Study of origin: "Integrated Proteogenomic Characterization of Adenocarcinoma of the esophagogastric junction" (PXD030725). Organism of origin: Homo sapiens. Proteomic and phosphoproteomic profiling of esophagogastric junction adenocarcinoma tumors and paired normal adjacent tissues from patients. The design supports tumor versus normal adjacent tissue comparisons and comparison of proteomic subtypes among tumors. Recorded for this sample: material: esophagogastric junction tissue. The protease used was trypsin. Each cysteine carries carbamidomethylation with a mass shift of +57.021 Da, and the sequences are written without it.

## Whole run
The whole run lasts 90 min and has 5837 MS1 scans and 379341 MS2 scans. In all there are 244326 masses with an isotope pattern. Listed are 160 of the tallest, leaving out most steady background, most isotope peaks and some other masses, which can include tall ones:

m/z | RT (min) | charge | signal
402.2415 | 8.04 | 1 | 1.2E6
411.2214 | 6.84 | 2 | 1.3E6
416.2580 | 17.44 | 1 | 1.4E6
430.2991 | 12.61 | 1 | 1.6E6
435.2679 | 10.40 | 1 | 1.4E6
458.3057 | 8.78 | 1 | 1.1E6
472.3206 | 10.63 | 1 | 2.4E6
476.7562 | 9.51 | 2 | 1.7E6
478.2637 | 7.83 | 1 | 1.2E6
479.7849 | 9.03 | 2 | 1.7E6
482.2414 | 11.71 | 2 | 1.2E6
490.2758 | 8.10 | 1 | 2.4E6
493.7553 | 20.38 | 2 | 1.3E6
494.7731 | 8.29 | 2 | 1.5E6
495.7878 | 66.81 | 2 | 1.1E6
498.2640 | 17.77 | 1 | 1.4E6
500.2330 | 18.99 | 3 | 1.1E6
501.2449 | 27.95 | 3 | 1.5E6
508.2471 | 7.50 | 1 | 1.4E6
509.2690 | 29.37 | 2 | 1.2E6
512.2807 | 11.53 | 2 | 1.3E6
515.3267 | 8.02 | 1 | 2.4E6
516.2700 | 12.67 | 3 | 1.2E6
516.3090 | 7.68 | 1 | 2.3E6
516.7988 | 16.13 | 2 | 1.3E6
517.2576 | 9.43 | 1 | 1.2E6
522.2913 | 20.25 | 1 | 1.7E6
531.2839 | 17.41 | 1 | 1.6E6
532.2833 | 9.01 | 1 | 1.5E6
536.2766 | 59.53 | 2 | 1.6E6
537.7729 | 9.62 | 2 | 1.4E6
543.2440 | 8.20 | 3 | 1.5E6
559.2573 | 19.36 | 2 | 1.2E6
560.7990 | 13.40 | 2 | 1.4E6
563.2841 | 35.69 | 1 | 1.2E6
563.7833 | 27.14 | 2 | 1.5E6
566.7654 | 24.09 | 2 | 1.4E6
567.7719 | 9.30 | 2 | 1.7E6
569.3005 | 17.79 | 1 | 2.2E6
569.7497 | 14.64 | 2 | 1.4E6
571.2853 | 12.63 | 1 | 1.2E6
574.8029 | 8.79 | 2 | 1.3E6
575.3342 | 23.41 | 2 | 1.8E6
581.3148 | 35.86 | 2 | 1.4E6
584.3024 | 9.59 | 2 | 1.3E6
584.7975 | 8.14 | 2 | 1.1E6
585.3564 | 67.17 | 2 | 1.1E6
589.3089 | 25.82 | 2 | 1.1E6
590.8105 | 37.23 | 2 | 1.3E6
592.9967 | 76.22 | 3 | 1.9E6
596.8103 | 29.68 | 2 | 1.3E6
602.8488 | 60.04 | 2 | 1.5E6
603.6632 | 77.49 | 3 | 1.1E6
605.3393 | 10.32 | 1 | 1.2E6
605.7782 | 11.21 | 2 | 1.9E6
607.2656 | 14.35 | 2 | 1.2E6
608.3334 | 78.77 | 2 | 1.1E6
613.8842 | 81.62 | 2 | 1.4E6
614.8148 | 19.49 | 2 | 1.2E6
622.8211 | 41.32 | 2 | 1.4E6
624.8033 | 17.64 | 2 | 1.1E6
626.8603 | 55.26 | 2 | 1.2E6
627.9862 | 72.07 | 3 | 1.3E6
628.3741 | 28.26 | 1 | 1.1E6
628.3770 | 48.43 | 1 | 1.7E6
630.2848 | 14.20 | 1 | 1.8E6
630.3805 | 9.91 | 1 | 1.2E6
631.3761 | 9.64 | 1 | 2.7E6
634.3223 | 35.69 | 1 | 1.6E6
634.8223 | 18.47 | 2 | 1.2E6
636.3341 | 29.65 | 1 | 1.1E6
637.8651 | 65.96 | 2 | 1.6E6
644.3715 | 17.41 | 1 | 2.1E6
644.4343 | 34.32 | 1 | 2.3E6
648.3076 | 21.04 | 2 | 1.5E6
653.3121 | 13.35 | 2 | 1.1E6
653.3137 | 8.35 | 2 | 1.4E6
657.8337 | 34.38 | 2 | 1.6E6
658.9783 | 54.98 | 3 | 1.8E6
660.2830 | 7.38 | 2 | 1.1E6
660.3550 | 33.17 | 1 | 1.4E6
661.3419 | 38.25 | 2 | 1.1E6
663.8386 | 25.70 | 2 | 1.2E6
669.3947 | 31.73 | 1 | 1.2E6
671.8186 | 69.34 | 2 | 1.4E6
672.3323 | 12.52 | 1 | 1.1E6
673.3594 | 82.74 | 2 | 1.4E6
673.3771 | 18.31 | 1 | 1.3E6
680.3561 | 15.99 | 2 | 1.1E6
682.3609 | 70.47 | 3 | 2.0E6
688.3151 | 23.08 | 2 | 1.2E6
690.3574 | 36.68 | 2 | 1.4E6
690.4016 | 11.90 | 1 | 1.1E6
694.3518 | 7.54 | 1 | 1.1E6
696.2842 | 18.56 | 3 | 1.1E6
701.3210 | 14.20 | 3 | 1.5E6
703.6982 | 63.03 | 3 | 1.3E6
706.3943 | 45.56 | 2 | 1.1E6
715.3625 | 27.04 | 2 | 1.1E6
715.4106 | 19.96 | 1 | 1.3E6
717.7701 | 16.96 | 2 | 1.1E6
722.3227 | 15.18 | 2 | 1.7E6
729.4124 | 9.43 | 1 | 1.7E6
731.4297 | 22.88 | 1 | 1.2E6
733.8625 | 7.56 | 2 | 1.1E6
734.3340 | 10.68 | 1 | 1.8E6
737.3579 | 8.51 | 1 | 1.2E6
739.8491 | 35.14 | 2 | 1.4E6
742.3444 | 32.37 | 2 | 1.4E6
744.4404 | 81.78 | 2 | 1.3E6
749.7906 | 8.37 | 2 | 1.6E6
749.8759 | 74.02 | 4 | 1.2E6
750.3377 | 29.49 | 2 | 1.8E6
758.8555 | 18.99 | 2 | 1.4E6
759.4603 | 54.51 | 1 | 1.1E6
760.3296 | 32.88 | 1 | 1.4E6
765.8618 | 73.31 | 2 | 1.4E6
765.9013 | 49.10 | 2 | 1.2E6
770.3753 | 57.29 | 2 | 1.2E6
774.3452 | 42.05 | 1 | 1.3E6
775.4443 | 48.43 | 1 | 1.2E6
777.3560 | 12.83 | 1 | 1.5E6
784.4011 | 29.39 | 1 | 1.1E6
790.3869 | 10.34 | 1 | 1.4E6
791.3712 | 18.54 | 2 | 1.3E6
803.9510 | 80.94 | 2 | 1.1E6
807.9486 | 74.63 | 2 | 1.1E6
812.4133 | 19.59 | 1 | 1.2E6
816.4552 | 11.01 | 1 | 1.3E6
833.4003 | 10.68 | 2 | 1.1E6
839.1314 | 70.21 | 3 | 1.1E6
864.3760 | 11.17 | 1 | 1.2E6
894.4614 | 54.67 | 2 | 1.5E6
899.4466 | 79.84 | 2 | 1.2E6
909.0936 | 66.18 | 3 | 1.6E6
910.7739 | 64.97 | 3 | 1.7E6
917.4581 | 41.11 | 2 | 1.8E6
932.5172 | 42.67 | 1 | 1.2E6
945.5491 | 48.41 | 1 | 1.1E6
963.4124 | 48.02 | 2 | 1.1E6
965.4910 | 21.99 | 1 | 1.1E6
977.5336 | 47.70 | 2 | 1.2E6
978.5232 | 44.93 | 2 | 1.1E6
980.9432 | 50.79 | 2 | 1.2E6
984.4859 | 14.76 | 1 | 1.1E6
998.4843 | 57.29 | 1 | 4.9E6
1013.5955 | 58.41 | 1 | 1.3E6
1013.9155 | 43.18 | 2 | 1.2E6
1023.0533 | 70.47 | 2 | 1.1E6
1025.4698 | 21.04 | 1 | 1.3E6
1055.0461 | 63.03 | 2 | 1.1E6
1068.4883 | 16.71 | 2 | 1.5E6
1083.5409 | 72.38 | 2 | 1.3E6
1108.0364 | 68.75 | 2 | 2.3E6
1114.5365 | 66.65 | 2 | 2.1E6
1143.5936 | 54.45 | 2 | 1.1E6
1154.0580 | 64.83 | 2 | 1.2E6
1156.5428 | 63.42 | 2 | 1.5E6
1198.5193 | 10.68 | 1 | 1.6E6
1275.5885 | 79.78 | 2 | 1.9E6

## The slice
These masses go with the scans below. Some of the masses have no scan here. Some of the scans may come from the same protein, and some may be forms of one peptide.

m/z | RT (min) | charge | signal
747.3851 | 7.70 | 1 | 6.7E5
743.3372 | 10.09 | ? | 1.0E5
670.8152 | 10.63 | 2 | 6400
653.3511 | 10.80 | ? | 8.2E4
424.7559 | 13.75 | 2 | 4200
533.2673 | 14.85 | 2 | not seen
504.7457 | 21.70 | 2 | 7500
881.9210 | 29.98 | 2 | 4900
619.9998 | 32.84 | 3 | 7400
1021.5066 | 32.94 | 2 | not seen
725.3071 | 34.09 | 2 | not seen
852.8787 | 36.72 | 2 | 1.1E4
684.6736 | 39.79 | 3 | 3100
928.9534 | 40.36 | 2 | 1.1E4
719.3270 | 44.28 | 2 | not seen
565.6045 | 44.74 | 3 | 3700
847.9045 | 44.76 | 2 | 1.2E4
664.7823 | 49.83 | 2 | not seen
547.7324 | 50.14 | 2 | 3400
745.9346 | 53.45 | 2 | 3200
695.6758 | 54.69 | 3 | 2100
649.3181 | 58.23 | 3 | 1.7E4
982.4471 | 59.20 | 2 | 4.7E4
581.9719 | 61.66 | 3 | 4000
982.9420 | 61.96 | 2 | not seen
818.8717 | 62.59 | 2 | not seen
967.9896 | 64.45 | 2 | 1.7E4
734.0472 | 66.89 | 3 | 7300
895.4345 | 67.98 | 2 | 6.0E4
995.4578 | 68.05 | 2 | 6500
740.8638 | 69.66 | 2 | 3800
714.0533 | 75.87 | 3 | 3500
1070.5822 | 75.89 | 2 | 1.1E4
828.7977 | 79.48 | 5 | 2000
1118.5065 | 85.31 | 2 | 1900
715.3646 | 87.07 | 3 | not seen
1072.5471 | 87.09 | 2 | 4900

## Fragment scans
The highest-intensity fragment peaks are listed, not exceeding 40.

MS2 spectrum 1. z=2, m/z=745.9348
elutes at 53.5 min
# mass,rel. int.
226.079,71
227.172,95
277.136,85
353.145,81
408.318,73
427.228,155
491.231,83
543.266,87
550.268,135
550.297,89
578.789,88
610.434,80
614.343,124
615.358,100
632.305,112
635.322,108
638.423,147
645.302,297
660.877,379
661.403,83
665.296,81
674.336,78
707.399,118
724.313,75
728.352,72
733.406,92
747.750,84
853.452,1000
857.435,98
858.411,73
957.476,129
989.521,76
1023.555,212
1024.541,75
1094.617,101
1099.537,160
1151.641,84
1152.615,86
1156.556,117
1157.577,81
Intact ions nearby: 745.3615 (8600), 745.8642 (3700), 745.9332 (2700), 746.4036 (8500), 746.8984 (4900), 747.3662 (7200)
Top candidate: LLLQGLPPGTTPQR, weak
Protein: Protein mono-ADP-ribosyltransferase PARP10 (PARP10, Q53GL7), if the peptide is right
Ions assigned: y8 = 853.452; y10 = 1023.555; y8++ = 427.228; b6 = 638.423; b2 = 227.172

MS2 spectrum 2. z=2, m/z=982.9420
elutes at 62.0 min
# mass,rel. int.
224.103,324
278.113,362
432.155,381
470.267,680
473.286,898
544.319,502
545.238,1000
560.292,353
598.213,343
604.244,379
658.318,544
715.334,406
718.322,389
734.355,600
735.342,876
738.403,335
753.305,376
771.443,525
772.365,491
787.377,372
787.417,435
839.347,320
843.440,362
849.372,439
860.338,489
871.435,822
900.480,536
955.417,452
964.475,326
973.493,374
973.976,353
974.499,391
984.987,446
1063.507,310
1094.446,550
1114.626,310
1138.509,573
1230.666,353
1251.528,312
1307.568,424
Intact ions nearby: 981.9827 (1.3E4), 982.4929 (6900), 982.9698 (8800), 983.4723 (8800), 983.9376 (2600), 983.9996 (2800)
Top candidate: VGN[Deamidated]CLIGGVSFTYCCTR, moderate
Protein: Defensin alpha 4 (DEFA4, P12838), if the peptide is right
Ions assigned: b5 = 545.238; b9 = 871.435; y8 = 1094.446; b6 = 658.318; b8 = 772.365; y6 = 860.338; b4 = 432.155; a9 = 843.440

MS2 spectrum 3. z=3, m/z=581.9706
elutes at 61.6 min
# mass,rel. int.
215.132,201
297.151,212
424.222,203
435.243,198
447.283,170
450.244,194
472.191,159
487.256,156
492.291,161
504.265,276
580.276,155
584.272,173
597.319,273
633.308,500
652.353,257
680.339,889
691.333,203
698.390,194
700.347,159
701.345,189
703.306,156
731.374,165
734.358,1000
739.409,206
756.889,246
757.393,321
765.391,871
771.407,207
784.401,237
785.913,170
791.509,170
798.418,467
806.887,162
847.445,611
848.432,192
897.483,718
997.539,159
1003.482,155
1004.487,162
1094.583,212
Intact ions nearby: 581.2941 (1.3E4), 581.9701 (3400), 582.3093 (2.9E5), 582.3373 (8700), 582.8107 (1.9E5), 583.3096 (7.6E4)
Top candidate: TLLGHEFVLTEELDK, very strong
Protein: Cell division cycle protein 27 homolog (CDC27, P30260)
Ions assigned: y6 = 734.358; y11++ = 680.339; y13++ = 765.391; b8 = 897.483; y7 = 847.445; y5 = 633.308; b7 = 798.418; y13-NH3++ 13C = 757.393; y4 = 504.265; y13-NH3++ = 756.889; y7++ = 424.222; y12-NH3++ = 700.347

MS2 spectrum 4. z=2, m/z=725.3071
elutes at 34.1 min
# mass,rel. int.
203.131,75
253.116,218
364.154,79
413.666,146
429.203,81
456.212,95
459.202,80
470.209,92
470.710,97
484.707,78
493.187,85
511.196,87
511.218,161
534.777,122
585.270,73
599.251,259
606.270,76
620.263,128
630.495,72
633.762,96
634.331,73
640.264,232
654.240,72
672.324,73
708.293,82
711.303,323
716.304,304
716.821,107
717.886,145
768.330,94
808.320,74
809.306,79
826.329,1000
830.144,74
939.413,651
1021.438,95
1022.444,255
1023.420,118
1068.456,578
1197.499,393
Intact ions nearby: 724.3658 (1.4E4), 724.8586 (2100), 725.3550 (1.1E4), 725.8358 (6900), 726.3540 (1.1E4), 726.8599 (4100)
Top candidate: TAHNSEADLEESF, very strong
Protein: PHD finger protein 6 (PHF6, Q8IWS0)
Ions assigned: b8 = 826.329; b9 = 939.413; b10 = 1068.456; b11 = 1197.499; b7 = 711.303; precursor-H2O++ = 716.304; b11++ = 599.251; b6 = 640.264; y2 = 253.116; b5 = 511.218; b8++ = 413.666; b9++ 13C = 470.710; b12-H2O++ = 633.762; b9++ = 470.209; y4 = 511.196; y4-H2O = 493.187; int(LEES) = 459.202; y3-H2O = 364.154; b8-NH3 = 809.306; y5-H2O = 606.270; b8-H2O = 808.320

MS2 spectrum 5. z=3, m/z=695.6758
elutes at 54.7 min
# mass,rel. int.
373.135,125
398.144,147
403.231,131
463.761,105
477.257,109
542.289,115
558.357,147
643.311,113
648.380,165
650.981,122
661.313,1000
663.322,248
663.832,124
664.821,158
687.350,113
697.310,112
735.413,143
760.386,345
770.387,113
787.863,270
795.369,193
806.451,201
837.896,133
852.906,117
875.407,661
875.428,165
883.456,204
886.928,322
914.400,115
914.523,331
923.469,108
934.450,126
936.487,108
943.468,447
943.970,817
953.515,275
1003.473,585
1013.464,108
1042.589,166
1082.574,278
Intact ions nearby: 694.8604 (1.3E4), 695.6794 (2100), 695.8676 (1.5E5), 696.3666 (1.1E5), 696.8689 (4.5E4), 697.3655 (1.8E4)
Top candidate: AQLVVHSAFEQDVEELDR, very strong
Protein: Protein mono-ADP-ribosyltransferase PARP10 (PARP10, Q53GL7)
Ions assigned: y5 = 661.313; y16++ 13C = 943.970; y7 = 875.407; y8 = 1003.473; y16++ = 943.468; y6 = 760.386; y15++ = 886.928; b10 = 1082.574; b9 = 953.515; y13++ = 787.863; b12++ = 663.322; b8 = 806.451; b6 = 648.380; b7 = 735.413; y3 = 403.231; y16-H2O++ = 934.450; int(EQD) = 373.135; y5-H2O = 643.311; b9++ = 477.257; b9-NH3 = 936.487

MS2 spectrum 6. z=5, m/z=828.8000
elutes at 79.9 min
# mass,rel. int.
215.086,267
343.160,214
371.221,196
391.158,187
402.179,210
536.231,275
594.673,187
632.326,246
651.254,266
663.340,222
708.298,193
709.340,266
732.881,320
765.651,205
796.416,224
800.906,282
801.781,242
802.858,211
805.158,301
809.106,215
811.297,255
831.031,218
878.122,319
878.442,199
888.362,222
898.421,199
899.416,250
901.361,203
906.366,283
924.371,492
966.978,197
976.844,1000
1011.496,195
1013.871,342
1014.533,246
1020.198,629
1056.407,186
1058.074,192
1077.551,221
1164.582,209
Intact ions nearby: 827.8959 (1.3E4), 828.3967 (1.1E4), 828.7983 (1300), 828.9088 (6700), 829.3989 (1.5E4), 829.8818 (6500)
Top candidate: YDSAVDCICQPSIFVIFHDTQALPTHLITCEHVPR, weak
Protein: Protein mono-ADP-ribosyltransferase PARP10 (PARP10, Q53GL7), if the peptide is right
Ions assigned: y25+++ = 976.844; b8 = 924.371; b8-H2O = 906.366; b5 = 536.231; b6 = 651.254; b7 = 811.297; y17+++ = 663.340; int(ICQ) = 402.179; y7 = 898.421; y8 = 1011.496

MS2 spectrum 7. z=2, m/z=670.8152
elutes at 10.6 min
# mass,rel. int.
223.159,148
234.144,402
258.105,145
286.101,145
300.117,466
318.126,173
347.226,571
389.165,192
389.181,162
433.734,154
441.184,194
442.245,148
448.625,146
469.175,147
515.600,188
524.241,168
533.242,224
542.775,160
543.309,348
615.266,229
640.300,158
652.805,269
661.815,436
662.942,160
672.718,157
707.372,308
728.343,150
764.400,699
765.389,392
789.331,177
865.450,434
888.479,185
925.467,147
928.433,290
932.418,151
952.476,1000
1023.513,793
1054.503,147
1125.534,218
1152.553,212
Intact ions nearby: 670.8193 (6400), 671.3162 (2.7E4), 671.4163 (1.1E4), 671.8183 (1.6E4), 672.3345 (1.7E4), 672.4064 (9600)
Top candidate: no confident match

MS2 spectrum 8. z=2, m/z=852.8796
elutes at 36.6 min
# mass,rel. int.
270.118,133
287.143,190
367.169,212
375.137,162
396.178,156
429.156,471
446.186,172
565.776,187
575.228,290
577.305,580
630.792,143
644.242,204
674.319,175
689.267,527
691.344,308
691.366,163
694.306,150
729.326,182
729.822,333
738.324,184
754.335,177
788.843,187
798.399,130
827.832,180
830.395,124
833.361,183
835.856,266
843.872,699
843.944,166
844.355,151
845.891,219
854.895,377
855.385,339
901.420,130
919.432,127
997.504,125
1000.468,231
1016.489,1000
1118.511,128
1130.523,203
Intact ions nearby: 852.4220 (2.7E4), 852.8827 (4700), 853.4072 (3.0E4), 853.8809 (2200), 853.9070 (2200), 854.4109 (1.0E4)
Top candidate: QWMENPNNNPIHPN, very strong
Protein: Aminopeptidase N (ANPEP, P15144)
Ions assigned: y9 = 1016.489; precursor-H2O++ = 843.872; y5 = 577.305; b5 = 689.267; b3-NH3 = 429.156; b12-NH3++ = 729.822; y6 = 691.344; b4 = 575.228; y3 = 367.169; y10 = 1130.523; a2 = 287.143; y13++ = 788.843; y10++ = 565.776; b12++ = 738.324; b12-H2O++ = 729.326; y6-NH3 = 674.319; b3 = 446.186; precursor-NH3++ = 844.355; y8 = 919.432

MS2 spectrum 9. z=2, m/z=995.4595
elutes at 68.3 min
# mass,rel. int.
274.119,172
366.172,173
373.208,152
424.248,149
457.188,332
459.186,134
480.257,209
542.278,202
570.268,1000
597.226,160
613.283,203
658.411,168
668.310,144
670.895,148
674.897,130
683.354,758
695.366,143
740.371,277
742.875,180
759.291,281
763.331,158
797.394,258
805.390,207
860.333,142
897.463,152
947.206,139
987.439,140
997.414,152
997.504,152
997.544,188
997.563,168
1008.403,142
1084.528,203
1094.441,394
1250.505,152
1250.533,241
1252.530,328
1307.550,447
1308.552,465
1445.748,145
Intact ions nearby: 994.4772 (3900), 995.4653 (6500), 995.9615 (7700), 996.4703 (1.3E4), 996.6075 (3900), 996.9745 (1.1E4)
Top candidate: [Delta:H(2)C(2)]-VGNCLIGGVSFTYCCTR, strong
Protein: Defensin alpha 4 (DEFA4, P12838)
Ions assigned: b5 = 570.268; b6 = 683.354; y11 13C = 1308.552; y11 = 1307.550; y8 = 1094.441; b4 = 457.188; y5 = 759.291; b7 = 740.371; b8 = 797.394; y10 = 1250.533; a5 = 542.278; y6 = 860.333

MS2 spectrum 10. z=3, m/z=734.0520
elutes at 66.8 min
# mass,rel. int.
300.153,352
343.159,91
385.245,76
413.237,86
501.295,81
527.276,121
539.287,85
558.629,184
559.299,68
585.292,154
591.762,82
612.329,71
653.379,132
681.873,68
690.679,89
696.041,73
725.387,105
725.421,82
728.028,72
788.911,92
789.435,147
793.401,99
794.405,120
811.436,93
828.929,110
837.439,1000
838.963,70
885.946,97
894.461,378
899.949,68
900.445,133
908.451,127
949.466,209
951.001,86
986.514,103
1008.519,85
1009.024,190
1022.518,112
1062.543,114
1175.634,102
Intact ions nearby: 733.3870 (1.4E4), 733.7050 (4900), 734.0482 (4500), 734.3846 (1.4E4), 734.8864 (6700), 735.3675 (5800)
Top candidate: ALDINPQSSVLLCHIGVVQH, very strong
Protein: Cell division cycle protein 27 homolog (CDC27, P30260)
Ions assigned: y15++ = 837.439; y16++ = 894.461; b3 = 300.153; y8 = 949.466; y18++ 13C = 1009.024; y7 = 789.435; b9-H2O = 908.451; b5 = 527.276; y9 = 1062.543; y15-NH3++ = 828.929; y10 = 1175.634; y16-NH3++ = 885.946; y14++ = 788.911; int(DIN) = 343.159; b4 = 413.237; y17++ = 951.001; y5 = 539.287; y18++ = 1008.519; a4 = 385.245; int(PQSSVL) = 612.329

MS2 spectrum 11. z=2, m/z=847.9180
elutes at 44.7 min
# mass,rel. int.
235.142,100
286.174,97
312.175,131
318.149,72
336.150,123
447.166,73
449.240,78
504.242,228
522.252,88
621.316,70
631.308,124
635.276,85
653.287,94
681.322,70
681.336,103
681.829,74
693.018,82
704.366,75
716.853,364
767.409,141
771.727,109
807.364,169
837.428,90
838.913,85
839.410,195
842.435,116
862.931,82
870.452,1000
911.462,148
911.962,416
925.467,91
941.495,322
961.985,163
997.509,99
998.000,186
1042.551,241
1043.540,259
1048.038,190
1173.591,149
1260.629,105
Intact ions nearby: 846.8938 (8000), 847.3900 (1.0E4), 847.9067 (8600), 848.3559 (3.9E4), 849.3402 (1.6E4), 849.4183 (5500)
Top candidate: YVATSMTAPSNFLHR, very strong
Protein: Inactive hydroxysteroid dehydrogenase-like protein 1 (HSDL1, Q3SXM5)
Ions assigned: y7 = 870.452; y13++ = 716.853; y8 = 941.495; y9 = 1042.551; b5-H2O = 504.242; precursor-NH3++ = 839.410; b8-H2O = 807.364; y10 = 1173.591; y2 = 312.175; y11 = 1260.629; y12++ = 681.336; a2 = 235.142; b6 = 653.287; b5 = 522.252; b6-H2O = 635.276; precursor-H2O++ = 838.913

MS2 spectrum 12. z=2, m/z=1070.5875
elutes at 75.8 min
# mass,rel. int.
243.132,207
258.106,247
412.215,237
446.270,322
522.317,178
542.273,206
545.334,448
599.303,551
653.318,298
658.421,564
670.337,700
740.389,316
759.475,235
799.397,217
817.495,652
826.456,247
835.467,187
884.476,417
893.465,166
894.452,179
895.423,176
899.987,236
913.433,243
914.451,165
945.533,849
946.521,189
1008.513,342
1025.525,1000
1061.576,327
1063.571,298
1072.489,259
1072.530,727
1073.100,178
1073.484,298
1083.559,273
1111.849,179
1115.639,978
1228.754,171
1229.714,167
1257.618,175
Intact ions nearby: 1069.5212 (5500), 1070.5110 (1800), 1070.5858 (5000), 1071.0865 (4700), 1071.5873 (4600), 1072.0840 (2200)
Top candidate: VLEEQAQNLGLEGTLVSLAR, very strong
Protein: Protein mono-ADP-ribosyltransferase PARP10 (PARP10, Q53GL7)
Ions assigned: b9 = 1025.525; y11 = 1115.639; y9 = 945.533; b6 = 670.337; y6 = 658.421; b5 = 599.303; y5 = 545.334; precursor-H2O++ = 1061.576; y4 = 446.270; b6-NH3 = 653.318; int(EQ) = 258.106; y16-H2O++ = 826.456; y17++ = 899.987; y7 = 759.475; int(LE) = 243.132; y16++ = 835.467; b8-NH3 = 895.423

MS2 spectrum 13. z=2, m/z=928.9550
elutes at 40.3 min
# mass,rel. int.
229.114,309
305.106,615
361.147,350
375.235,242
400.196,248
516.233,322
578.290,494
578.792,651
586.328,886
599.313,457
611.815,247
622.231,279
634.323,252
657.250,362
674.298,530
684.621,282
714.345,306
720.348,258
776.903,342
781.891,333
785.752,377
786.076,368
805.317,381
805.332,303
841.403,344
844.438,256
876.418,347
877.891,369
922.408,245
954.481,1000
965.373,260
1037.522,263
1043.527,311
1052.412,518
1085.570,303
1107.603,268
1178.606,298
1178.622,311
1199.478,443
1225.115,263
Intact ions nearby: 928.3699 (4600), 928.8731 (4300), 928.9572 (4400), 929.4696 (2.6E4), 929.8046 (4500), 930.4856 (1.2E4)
Top candidate: VEIDQQQLTQQQLN[Deamidated]GN, moderate or VEIDQQQLTQQQLNGN[Deamidated], very weak
Protein: PHD finger protein 6 (PHF6, Q8IWS0), if the peptide is right
Ions assigned (first sequence): b8 = 954.481; y3 = 305.106; y6 = 674.298; b7 = 841.403; b2 = 229.114; b9-H2O = 1037.522

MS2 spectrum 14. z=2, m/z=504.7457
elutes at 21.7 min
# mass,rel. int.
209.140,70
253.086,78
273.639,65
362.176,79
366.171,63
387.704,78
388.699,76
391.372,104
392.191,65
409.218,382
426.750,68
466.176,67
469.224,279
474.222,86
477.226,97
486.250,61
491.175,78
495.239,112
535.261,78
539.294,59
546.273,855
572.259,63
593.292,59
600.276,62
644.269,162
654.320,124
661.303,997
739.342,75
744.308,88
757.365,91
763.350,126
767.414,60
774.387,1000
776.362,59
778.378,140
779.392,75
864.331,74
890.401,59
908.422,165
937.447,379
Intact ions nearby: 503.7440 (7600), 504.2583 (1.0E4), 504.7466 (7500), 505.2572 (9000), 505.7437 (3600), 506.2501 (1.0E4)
Top candidate: AYLDHFSR, very strong
Protein: Inactive hydroxysteroid dehydrogenase-like protein 1 (HSDL1, Q3SXM5)
Ions assigned: y6 = 774.387; y5 = 661.303; y4 = 546.273; y3 = 409.218; y7 = 937.447; y7++ = 469.224; y5-NH3 = 644.269; y6-NH3 = 757.365; y4++ = 273.639; y3-NH3 = 392.191; b5 = 600.276

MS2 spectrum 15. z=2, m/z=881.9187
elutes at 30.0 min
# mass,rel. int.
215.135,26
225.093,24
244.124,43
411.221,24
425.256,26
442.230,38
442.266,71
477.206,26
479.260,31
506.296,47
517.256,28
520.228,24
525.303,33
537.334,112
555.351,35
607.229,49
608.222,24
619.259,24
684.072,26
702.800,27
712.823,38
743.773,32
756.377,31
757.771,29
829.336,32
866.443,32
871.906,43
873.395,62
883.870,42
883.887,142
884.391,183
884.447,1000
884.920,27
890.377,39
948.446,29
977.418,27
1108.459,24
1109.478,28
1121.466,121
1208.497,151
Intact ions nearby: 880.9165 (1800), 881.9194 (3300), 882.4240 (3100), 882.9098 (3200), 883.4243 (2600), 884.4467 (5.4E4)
Top candidate: GAIVTISSGSCCKPTPQ, strong
Protein: Inactive hydroxysteroid dehydrogenase-like protein 1 (HSDL1, Q3SXM5)
Ions assigned: y11 = 1208.497; y10 = 1121.466; b6-H2O = 537.334; b5 = 442.266; y7 = 890.377; y4 = 442.230; b6 = 555.351; y8 = 977.418

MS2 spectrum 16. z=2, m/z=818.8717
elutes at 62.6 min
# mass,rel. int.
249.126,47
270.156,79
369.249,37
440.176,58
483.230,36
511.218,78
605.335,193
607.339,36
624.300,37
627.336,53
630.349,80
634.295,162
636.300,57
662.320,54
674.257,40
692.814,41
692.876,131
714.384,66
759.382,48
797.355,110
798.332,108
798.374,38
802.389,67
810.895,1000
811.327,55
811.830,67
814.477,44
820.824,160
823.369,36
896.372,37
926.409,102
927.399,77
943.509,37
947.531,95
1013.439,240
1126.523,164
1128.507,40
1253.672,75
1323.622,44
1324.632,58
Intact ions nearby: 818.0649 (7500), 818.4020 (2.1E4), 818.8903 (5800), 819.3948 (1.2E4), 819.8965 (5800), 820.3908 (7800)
Top candidate: AYFELSEYMQAER, strong
Protein: Cell division cycle protein 27 homolog (CDC27, P30260)
Ions assigned: y8 = 1013.439; y9 = 1126.523; y5 = 634.295; y6 = 797.355; y7 = 926.409; b4 = 511.218; y11-H2O++ = 692.814; b5 = 624.300

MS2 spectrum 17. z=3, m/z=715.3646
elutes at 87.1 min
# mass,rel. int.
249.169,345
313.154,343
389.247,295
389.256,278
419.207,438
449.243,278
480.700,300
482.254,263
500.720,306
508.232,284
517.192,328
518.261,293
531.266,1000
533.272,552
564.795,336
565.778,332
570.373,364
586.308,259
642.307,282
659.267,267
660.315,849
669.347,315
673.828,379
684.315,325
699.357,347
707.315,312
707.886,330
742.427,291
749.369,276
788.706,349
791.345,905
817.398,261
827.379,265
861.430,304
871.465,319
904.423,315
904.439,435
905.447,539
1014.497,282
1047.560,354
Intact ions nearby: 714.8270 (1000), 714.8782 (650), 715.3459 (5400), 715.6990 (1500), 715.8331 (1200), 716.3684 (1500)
Top candidate: LAGQEGLVEMVLLMEPGAMR, strong
Protein: Protein mono-ADP-ribosyltransferase PARP10 (PARP10, Q53GL7)
Ions assigned: y5 = 531.266; y7 = 791.345; y6 = 660.315; y8 = 904.439; b7 = 669.347; y6-H2O = 642.307

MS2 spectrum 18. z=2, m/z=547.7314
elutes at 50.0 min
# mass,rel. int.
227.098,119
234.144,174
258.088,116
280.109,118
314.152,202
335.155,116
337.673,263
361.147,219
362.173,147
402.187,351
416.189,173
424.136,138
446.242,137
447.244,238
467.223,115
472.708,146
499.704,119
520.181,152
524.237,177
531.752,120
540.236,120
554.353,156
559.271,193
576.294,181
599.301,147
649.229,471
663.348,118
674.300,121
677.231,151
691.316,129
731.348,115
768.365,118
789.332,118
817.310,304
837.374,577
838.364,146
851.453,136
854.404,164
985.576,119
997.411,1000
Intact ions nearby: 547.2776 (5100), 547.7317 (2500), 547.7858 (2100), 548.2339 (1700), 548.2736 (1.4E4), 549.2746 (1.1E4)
Top candidate: PCFDEPAMK, very strong
Protein: Aminopeptidase N (ANPEP, P15144)
Ions assigned: y8 = 997.411; y7 = 837.374; b5 = 649.229; b7 = 817.310; b4 = 520.181; y4 = 446.242; b2 = 258.088

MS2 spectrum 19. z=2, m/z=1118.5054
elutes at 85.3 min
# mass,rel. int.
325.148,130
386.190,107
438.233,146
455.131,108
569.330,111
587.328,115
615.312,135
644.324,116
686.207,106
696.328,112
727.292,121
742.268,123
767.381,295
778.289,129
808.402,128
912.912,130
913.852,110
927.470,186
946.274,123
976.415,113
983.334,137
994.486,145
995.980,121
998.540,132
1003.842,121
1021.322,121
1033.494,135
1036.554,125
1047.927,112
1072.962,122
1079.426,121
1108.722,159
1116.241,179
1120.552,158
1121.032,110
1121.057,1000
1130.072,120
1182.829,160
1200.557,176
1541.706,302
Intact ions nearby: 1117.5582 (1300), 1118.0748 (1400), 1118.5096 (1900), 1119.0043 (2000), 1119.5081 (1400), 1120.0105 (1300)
Top candidate: SCNCYMEALALVGAWYTAR, weak
Protein: Inactive hydroxysteroid dehydrogenase-like protein 1 (HSDL1, Q3SXM5), if the peptide is right
Ions assigned: y6 = 767.381; y9 = 1036.554

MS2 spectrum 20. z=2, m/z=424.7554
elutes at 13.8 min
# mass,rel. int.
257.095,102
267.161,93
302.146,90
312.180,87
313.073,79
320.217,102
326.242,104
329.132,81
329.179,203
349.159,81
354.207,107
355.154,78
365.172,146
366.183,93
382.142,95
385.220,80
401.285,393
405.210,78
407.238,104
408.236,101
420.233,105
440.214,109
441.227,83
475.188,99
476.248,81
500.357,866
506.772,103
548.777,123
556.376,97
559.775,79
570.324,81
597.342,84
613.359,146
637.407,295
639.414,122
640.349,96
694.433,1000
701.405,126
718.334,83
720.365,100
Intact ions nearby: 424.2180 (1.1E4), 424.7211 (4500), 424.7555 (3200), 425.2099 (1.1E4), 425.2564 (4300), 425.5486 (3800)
Top candidate: GPGHVLLR, very strong
Protein: Protein mono-ADP-ribosyltransferase PARP10 (PARP10, Q53GL7)
Ions assigned: y6 = 694.433; y4 = 500.357; y3 = 401.285; y5 = 637.407; int(VLL) = 326.242; int(GHVL) = 407.238; b4 = 349.159

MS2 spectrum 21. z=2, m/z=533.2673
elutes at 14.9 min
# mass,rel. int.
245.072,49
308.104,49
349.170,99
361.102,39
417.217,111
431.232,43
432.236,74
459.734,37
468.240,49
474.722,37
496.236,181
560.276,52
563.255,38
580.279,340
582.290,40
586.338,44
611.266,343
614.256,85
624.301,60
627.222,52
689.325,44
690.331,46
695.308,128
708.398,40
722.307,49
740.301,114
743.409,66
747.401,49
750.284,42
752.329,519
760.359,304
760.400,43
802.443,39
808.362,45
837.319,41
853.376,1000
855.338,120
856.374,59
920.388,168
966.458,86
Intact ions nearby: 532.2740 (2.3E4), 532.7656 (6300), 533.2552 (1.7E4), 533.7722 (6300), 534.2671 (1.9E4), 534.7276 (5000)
Top candidate: VLTGDYGQGR, very strong
Protein: Protein mono-ADP-ribosyltransferase PARP10 (PARP10, Q53GL7)
Ions assigned: y8 = 853.376; y7 = 752.329; y5 = 580.279; y6 = 695.308; y4 = 417.217; y9 = 966.458; b5-H2O = 468.240; y5-NH3 = 563.255; y9-H2O++ = 474.722

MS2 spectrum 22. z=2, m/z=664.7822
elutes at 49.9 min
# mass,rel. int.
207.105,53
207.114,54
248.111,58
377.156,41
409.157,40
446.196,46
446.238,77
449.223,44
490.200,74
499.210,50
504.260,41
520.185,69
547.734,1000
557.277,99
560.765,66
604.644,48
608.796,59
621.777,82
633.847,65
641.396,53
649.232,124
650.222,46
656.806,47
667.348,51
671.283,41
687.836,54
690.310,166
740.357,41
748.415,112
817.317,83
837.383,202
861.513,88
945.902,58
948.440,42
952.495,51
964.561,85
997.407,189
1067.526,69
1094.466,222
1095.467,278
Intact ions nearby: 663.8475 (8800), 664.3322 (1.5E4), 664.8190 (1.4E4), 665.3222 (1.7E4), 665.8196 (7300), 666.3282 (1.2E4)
Compared with scan 18, the neutral mass is about 234.10 Da heavier. Shared peaks include that scan's y4, y7 and y8.
Top candidate: SFPCFDEPAMK, very strong
Protein: Aminopeptidase N (ANPEP, P15144)
Ions assigned: y9++ = 547.734; y9 13C = 1095.467; y9 = 1094.466; y7 = 837.383; y8 = 997.407; y6 = 690.310; y5-H2O = 557.277; y4 = 446.238; y8-H2O++ = 490.200; int(PCFD) = 520.185; a2 = 207.114; y8++ = 499.210

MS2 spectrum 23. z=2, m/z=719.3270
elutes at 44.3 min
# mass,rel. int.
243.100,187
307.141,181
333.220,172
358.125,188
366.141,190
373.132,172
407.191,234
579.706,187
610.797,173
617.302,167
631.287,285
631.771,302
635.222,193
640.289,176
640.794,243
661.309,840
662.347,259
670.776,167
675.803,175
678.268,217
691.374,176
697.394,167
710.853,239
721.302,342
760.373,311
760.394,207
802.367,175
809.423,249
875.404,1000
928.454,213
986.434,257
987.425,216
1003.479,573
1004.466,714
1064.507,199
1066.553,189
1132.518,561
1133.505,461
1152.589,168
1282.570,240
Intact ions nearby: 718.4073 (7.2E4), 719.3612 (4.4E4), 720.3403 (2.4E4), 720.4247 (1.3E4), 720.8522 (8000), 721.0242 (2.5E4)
Relative to scan 5, this peptide measures about 647.37 Da lighter. The peaks in common include that scan's y5, y6, y7 and y8.
Top candidate: SAFEQDVEELDR, very strong
Protein: Protein mono-ADP-ribosyltransferase PARP10 (PARP10, Q53GL7)
Ions assigned: y7 = 875.404; y5 = 661.309; y8 = 1003.479; y9 = 1132.518; y6 = 760.373; y10-NH3++ = 631.771; y10-H2O++ = 631.287; y8-NH3 = 986.434; y10++ 13C = 640.794; b6 = 678.268; y10++ = 640.289; y11++ = 675.803; int(EQD) = 373.132

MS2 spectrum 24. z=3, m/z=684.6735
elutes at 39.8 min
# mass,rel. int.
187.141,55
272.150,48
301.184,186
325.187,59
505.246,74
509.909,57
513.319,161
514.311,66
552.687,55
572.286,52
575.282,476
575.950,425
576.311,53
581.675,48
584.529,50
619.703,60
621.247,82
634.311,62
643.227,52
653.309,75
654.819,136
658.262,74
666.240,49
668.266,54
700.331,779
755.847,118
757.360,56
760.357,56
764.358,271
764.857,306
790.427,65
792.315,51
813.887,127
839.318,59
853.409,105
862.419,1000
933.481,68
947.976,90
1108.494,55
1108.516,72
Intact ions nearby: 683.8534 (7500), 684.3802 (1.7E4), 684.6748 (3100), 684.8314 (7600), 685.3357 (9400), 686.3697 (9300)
Top candidate: ASGLPVQPCCALASPRPDR, strong
Protein: Protein mono-ADP-ribosyltransferase PARP10 (PARP10, Q53GL7)
Ions assigned: y15++ = 862.419; y12++ = 700.331; y13++ 13C = 764.857; y13++ = 764.358; y14++ = 813.887; y13-NH3++ = 755.847; y15-H2O++ = 853.409; int(PVQ) = 325.187; y4++ = 272.150

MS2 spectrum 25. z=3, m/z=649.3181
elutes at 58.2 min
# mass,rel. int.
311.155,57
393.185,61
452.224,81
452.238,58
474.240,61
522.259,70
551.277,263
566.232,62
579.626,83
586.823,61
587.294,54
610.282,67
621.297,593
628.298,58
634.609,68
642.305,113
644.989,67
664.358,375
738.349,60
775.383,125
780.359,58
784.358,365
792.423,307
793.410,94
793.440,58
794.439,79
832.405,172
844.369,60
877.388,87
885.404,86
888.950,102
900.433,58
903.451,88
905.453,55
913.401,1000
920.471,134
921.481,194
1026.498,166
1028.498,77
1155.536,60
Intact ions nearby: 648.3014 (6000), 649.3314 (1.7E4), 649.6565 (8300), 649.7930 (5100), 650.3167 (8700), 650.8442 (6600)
Top candidate: RFSTEYELQQLEQFK, very strong
Protein: Aminopeptidase N (ANPEP, P15144)
Ions assigned: b7 = 913.401; b5 = 621.297; y5 = 664.358; b6 = 784.358; y6 = 792.423; y4 = 551.277; b8 = 1026.498; y7 = 920.471; y7-NH3 = 903.451; a7 = 885.404; b4-H2O = 474.240; y7-NH3++ = 452.238; b14++ = 900.433; b5++ = 311.155

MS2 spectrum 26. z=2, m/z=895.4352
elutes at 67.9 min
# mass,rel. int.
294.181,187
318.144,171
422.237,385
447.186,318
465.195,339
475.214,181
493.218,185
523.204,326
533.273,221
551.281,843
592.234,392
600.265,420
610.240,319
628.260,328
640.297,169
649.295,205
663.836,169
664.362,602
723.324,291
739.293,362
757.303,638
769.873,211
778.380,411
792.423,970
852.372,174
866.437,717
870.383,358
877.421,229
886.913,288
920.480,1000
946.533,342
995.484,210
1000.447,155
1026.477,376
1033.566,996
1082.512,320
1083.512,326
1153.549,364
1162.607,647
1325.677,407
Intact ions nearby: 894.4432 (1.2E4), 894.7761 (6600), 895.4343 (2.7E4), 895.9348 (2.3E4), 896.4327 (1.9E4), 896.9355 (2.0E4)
Against scan 25, the neutral mass is about 156.08 Da lighter. Shared peaks include that scan's y4, y5, y6 and y7.
Top candidate: FSTEYELQQLEQFK, very strong
Protein: Aminopeptidase N (ANPEP, P15144)
Ions assigned: y7 = 920.480; y8 = 1033.566; y6 = 792.423; y4 = 551.281; y9 = 1162.607; b6 = 757.303; y5 = 664.362; a5 = 600.265; y12++ = 778.380; y10 = 1325.677; y3 = 422.237; b6-H2O = 739.293; b7 = 870.383; b4 = 465.195; b5 = 628.260; int(TEYE) = 523.204; b5-H2O = 610.240; b4-H2O = 447.186; precursor-NH3++ = 886.913; y4-H2O = 533.273; y12-NH3++ = 769.873; y2 = 294.181; b7-H2O = 852.372; b3-H2O = 318.144

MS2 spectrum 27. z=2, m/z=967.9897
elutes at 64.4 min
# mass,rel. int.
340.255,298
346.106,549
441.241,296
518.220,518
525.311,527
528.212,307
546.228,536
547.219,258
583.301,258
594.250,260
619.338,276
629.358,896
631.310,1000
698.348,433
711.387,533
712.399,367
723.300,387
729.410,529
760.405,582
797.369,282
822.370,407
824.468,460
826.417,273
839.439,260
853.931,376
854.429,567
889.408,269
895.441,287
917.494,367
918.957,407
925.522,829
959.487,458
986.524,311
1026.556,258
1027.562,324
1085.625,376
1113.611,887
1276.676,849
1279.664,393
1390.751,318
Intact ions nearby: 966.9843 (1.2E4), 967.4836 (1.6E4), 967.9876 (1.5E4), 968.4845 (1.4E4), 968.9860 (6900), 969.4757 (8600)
Top candidate: VEGMEIYSTTLWHLQK, very strong
Protein: Cell division cycle protein 27 homolog (CDC27, P30260)
Ions assigned: y9 = 1113.611; y10 = 1276.676; y7 = 925.522; y14++ 13C = 854.429; b5 = 546.228; y5 = 711.387; y4 = 525.311; y6 = 824.468; precursor-NH3++ = 959.487; b7 = 822.370; y14++ = 853.931; y8 13C = 1027.562; b5-H2O = 528.212; y8 = 1026.556

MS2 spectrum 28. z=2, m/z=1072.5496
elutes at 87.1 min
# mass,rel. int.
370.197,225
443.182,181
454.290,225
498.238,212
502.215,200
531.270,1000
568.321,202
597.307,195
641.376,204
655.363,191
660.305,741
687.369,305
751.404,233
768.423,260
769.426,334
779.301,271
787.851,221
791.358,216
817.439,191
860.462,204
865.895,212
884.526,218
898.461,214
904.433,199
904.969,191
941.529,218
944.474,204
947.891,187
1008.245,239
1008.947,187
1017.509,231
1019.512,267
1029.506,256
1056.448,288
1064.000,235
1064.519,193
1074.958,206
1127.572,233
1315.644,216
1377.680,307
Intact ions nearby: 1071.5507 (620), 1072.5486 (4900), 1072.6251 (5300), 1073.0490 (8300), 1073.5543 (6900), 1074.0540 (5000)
Same neutral mass as scan 17, in a different charge state and at about the same time. Shared peaks include that scan's y5, y6, y7 and y8.
Top candidate: LAGQEGLVEMVLLMEPGAMR, strong
Protein: Protein mono-ADP-ribosyltransferase PARP10 (PARP10, Q53GL7)
Ions assigned: y5 = 531.270; y6 = 660.305; b8 = 768.423; b8-NH3 = 751.404; b11 = 1127.572; y9 = 1017.509; y7 = 791.358; y8 = 904.433

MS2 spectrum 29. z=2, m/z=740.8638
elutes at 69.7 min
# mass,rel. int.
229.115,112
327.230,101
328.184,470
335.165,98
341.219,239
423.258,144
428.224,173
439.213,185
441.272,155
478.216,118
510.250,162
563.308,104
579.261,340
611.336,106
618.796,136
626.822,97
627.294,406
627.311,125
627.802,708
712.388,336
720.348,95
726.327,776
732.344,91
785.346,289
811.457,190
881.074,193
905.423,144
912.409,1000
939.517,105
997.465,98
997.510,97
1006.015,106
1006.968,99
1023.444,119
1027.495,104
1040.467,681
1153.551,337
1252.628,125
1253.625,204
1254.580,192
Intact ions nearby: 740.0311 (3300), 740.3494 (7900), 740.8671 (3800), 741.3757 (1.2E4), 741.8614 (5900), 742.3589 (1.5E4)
Top candidate: EVVLQWFTEN[Deamidated]SK, strong
Protein: Aminopeptidase N (ANPEP, P15144)
Ions assigned: y7 = 912.409; y6 = 726.327; y8 = 1040.467; b3 = 328.184; y5 = 579.261; y9 = 1153.551; int(VLQ) = 341.219; b4 = 441.272; b4-H2O = 423.258; y10 = 1252.628; y8-NH3 = 1023.444; y4 = 478.216; b2 = 229.115; y10++ = 626.822; precursor-NH3++ = 732.344

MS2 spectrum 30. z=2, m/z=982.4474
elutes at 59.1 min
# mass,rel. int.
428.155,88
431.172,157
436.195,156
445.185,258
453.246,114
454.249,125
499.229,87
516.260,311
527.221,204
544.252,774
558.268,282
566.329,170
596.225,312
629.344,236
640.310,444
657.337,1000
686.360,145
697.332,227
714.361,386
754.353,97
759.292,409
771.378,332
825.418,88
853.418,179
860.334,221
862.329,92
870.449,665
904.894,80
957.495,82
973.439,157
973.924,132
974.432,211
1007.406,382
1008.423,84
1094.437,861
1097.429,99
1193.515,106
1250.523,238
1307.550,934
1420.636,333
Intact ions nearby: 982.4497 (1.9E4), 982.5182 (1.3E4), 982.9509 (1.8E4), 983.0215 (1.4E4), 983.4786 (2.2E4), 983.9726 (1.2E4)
Against scan 9, this peptide measures about 26.02 Da lighter. Shared peaks include scan 9's y5, y6, y8, y10 and y11. Moved by the same mass: that scan's b4 to 431.172, b5 to 544.252, b6 to 657.337, b7 to 714.361, b8 to 771.378.
Top candidate: VGNCLIGGVSFTYCCTR, very strong
Protein: Defensin alpha 4 (DEFA4, P12838)
Ions assigned: b6 = 657.337; y11 = 1307.550; y8 = 1094.437; b5 = 544.252; b9 = 870.449; b6-NH3 = 640.310; y5 = 759.292; b7 = 714.361; y7 = 1007.406; y12 = 1420.636; b8 = 771.378; y4 = 596.225; a5 = 516.260; int(GNCL) = 445.185; y10 = 1250.523; a6 = 629.344; b7-NH3 = 697.332; y6 = 860.334; precursor-NH3++ 13C = 974.432; b5-NH3 = 527.221; b9-NH3 = 853.418; b4 = 431.172; precursor-H2O++ = 973.439; y3 = 436.195; a7 = 686.360; precursor-NH3++ = 973.924; y9 = 1193.515; b8-NH3 = 754.353; b10 = 957.495

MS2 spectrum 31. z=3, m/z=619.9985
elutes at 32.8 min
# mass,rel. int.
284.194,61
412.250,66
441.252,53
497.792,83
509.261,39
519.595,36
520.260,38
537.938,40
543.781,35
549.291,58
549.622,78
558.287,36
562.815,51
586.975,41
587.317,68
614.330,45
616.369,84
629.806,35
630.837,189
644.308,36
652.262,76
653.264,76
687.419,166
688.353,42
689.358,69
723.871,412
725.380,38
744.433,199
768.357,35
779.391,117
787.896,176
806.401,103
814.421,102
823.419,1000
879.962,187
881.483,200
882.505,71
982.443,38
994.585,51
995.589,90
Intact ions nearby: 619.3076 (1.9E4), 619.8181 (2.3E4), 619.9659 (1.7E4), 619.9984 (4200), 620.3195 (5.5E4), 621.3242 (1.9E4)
Top candidate: VLAQADHELHGAQLSLR, very strong
Protein: Protein mono-ADP-ribosyltransferase PARP10 (PARP10, Q53GL7)
Ions assigned: y15++ = 823.419; y13++ = 723.871; y8 = 881.483; y7 = 744.433; y11++ = 630.837; y16++ = 879.962; y14++ = 787.896; y6 = 687.419; y14-NH3++ = 779.391; y15-H2O++ = 814.421; y5 = 616.369; y9++ = 497.792; b4 = 412.250; b3 = 284.194; y8++ = 441.252; y9 = 994.585; precursor-NH3+++ = 614.330; y12++ = 688.353; y16+++ = 586.975

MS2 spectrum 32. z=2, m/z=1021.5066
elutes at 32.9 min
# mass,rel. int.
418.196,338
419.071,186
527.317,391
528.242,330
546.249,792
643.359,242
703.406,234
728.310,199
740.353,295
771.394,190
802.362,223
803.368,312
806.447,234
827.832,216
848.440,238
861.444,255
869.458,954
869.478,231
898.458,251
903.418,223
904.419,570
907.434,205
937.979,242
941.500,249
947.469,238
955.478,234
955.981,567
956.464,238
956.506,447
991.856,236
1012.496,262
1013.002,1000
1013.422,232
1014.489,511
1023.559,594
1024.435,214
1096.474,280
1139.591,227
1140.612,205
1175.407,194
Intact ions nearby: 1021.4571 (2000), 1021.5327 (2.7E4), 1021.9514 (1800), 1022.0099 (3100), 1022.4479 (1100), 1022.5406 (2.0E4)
Top candidate: GKVEIDQQQLTQQQLN[Deamidated]GN, strong
Protein: PHD finger protein 6 (PHF6, Q8IWS0)
Ions assigned: precursor-NH3++ = 1013.002; b15++ = 869.458; y5 = 546.249; b5 = 527.317; y4 = 418.196; precursor-H2O++ = 1012.496; b8 = 898.458; b17++ = 955.478; b10 = 1139.591; y7 = 802.362; y8 = 903.418

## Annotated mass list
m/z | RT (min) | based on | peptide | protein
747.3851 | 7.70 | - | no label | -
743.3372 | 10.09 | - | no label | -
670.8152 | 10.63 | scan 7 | no label | -
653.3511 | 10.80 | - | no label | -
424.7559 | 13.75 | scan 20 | GPGHVLLR | PARP10
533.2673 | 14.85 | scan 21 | VLTGDYGQGR | PARP10
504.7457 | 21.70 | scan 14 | AYLDHFSR | HSDL1
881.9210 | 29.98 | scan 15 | GAIVTISSGSCCKPTPQ | HSDL1
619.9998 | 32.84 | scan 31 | VLAQADHELHGAQLSLR | PARP10
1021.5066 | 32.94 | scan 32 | GKVEIDQQQLTQQQLN[Deamidated]GN | PHF6
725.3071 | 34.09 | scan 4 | TAHNSEADLEESF | PHF6
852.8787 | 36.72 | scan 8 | QWMENPNNNPIHPN | ANPEP
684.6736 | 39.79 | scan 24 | ASGLPVQPCCALASPRPDR | PARP10
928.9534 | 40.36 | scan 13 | VEIDQQQLTQQQLN[Deamidated]GN (uncertain) | PHF6, if the peptide is right
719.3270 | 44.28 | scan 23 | SAFEQDVEELDR | PARP10
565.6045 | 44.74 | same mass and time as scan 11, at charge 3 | YVATSMTAPSNFLHR | HSDL1
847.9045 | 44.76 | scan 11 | YVATSMTAPSNFLHR | HSDL1
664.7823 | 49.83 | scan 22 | SFPCFDEPAMK | ANPEP
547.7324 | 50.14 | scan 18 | PCFDEPAMK | ANPEP
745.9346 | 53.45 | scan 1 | LLLQGLPPGTTPQR (uncertain) | PARP10, if the peptide is right
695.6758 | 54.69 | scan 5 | AQLVVHSAFEQDVEELDR | PARP10
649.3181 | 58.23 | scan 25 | RFSTEYELQQLEQFK | ANPEP
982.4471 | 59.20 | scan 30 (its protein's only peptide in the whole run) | VGNCLIGGVSFTYCCTR | DEFA4 (rests on one peptide)
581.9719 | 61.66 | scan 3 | TLLGHEFVLTEELDK | CDC27
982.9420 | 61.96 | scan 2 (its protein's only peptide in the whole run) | VGN[Deamidated]CLIGGVSFTYCCTR (uncertain) | DEFA4, if the peptide is right (rests on one peptide)
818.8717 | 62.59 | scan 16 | AYFELSEYMQAER | CDC27
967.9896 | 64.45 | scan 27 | VEGMEIYSTTLWHLQK | CDC27
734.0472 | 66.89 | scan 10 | ALDINPQSSVLLCHIGVVQH | CDC27
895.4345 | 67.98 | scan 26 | FSTEYELQQLEQFK | ANPEP
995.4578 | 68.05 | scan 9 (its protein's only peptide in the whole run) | [Delta:H(2)C(2)]-VGNCLIGGVSFTYCCTR | DEFA4 (rests on one peptide)
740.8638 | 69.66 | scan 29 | EVVLQWFTEN[Deamidated]SK | ANPEP
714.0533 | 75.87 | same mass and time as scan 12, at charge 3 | VLEEQAQNLGLEGTLVSLAR | PARP10
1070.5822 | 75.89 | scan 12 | VLEEQAQNLGLEGTLVSLAR | PARP10
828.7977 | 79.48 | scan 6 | YDSAVDCICQPSIFVIFHDTQALPTHLITCEHVPR (uncertain) | PARP10, if the peptide is right
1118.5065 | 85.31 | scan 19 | SCNCYMEALALVGAWYTAR (uncertain) | HSDL1, if the peptide is right
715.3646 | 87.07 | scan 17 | LAGQEGLVEMVLLMEPGAMR | PARP10
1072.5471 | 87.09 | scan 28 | LAGQEGLVEMVLLMEPGAMR | PARP10

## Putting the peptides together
- Scans 3, 10, 16 and 27: 4 peptides of Cell division cycle protein 27 homolog (CDC27, P30260). These scans cover residues 508-520, 533-548, 605-619 and 661-680 of its 824 residues.
- Scans 4 and 32: 2 peptides of PHD finger protein 6 (PHF6, Q8IWS0). These scans cover residues 134-146 and 348-365 of its 365 residues. Scan 13 may belong here too.
- Scans 5, 12, 17, 20, 21, 23, 24, 28 and 31: 8 peptides of Protein mono-ADP-ribosyltransferase PARP10 (PARP10, Q53GL7). These scans cover residues 65-81, 115-133, 149-168, 437-456, 707-724, 948-957 and 967-974 of its 1025 residues. Scans 1 and 6 may belong here too.
- Scans 8, 18, 22, 25, 26 and 29: 6 peptides of Aminopeptidase N (ANPEP, P15144). These scans cover residues 220-230, 778-791, 908-922 and 956-967 of its 967 residues.
- Scans 11, 14 and 15: 3 peptides of Inactive hydroxysteroid dehydrogenase-like protein 1 (HSDL1, Q3SXM5). These scans cover residues 198-214, 223-230 and 250-264 of its 330 residues. Scan 19 may belong here too.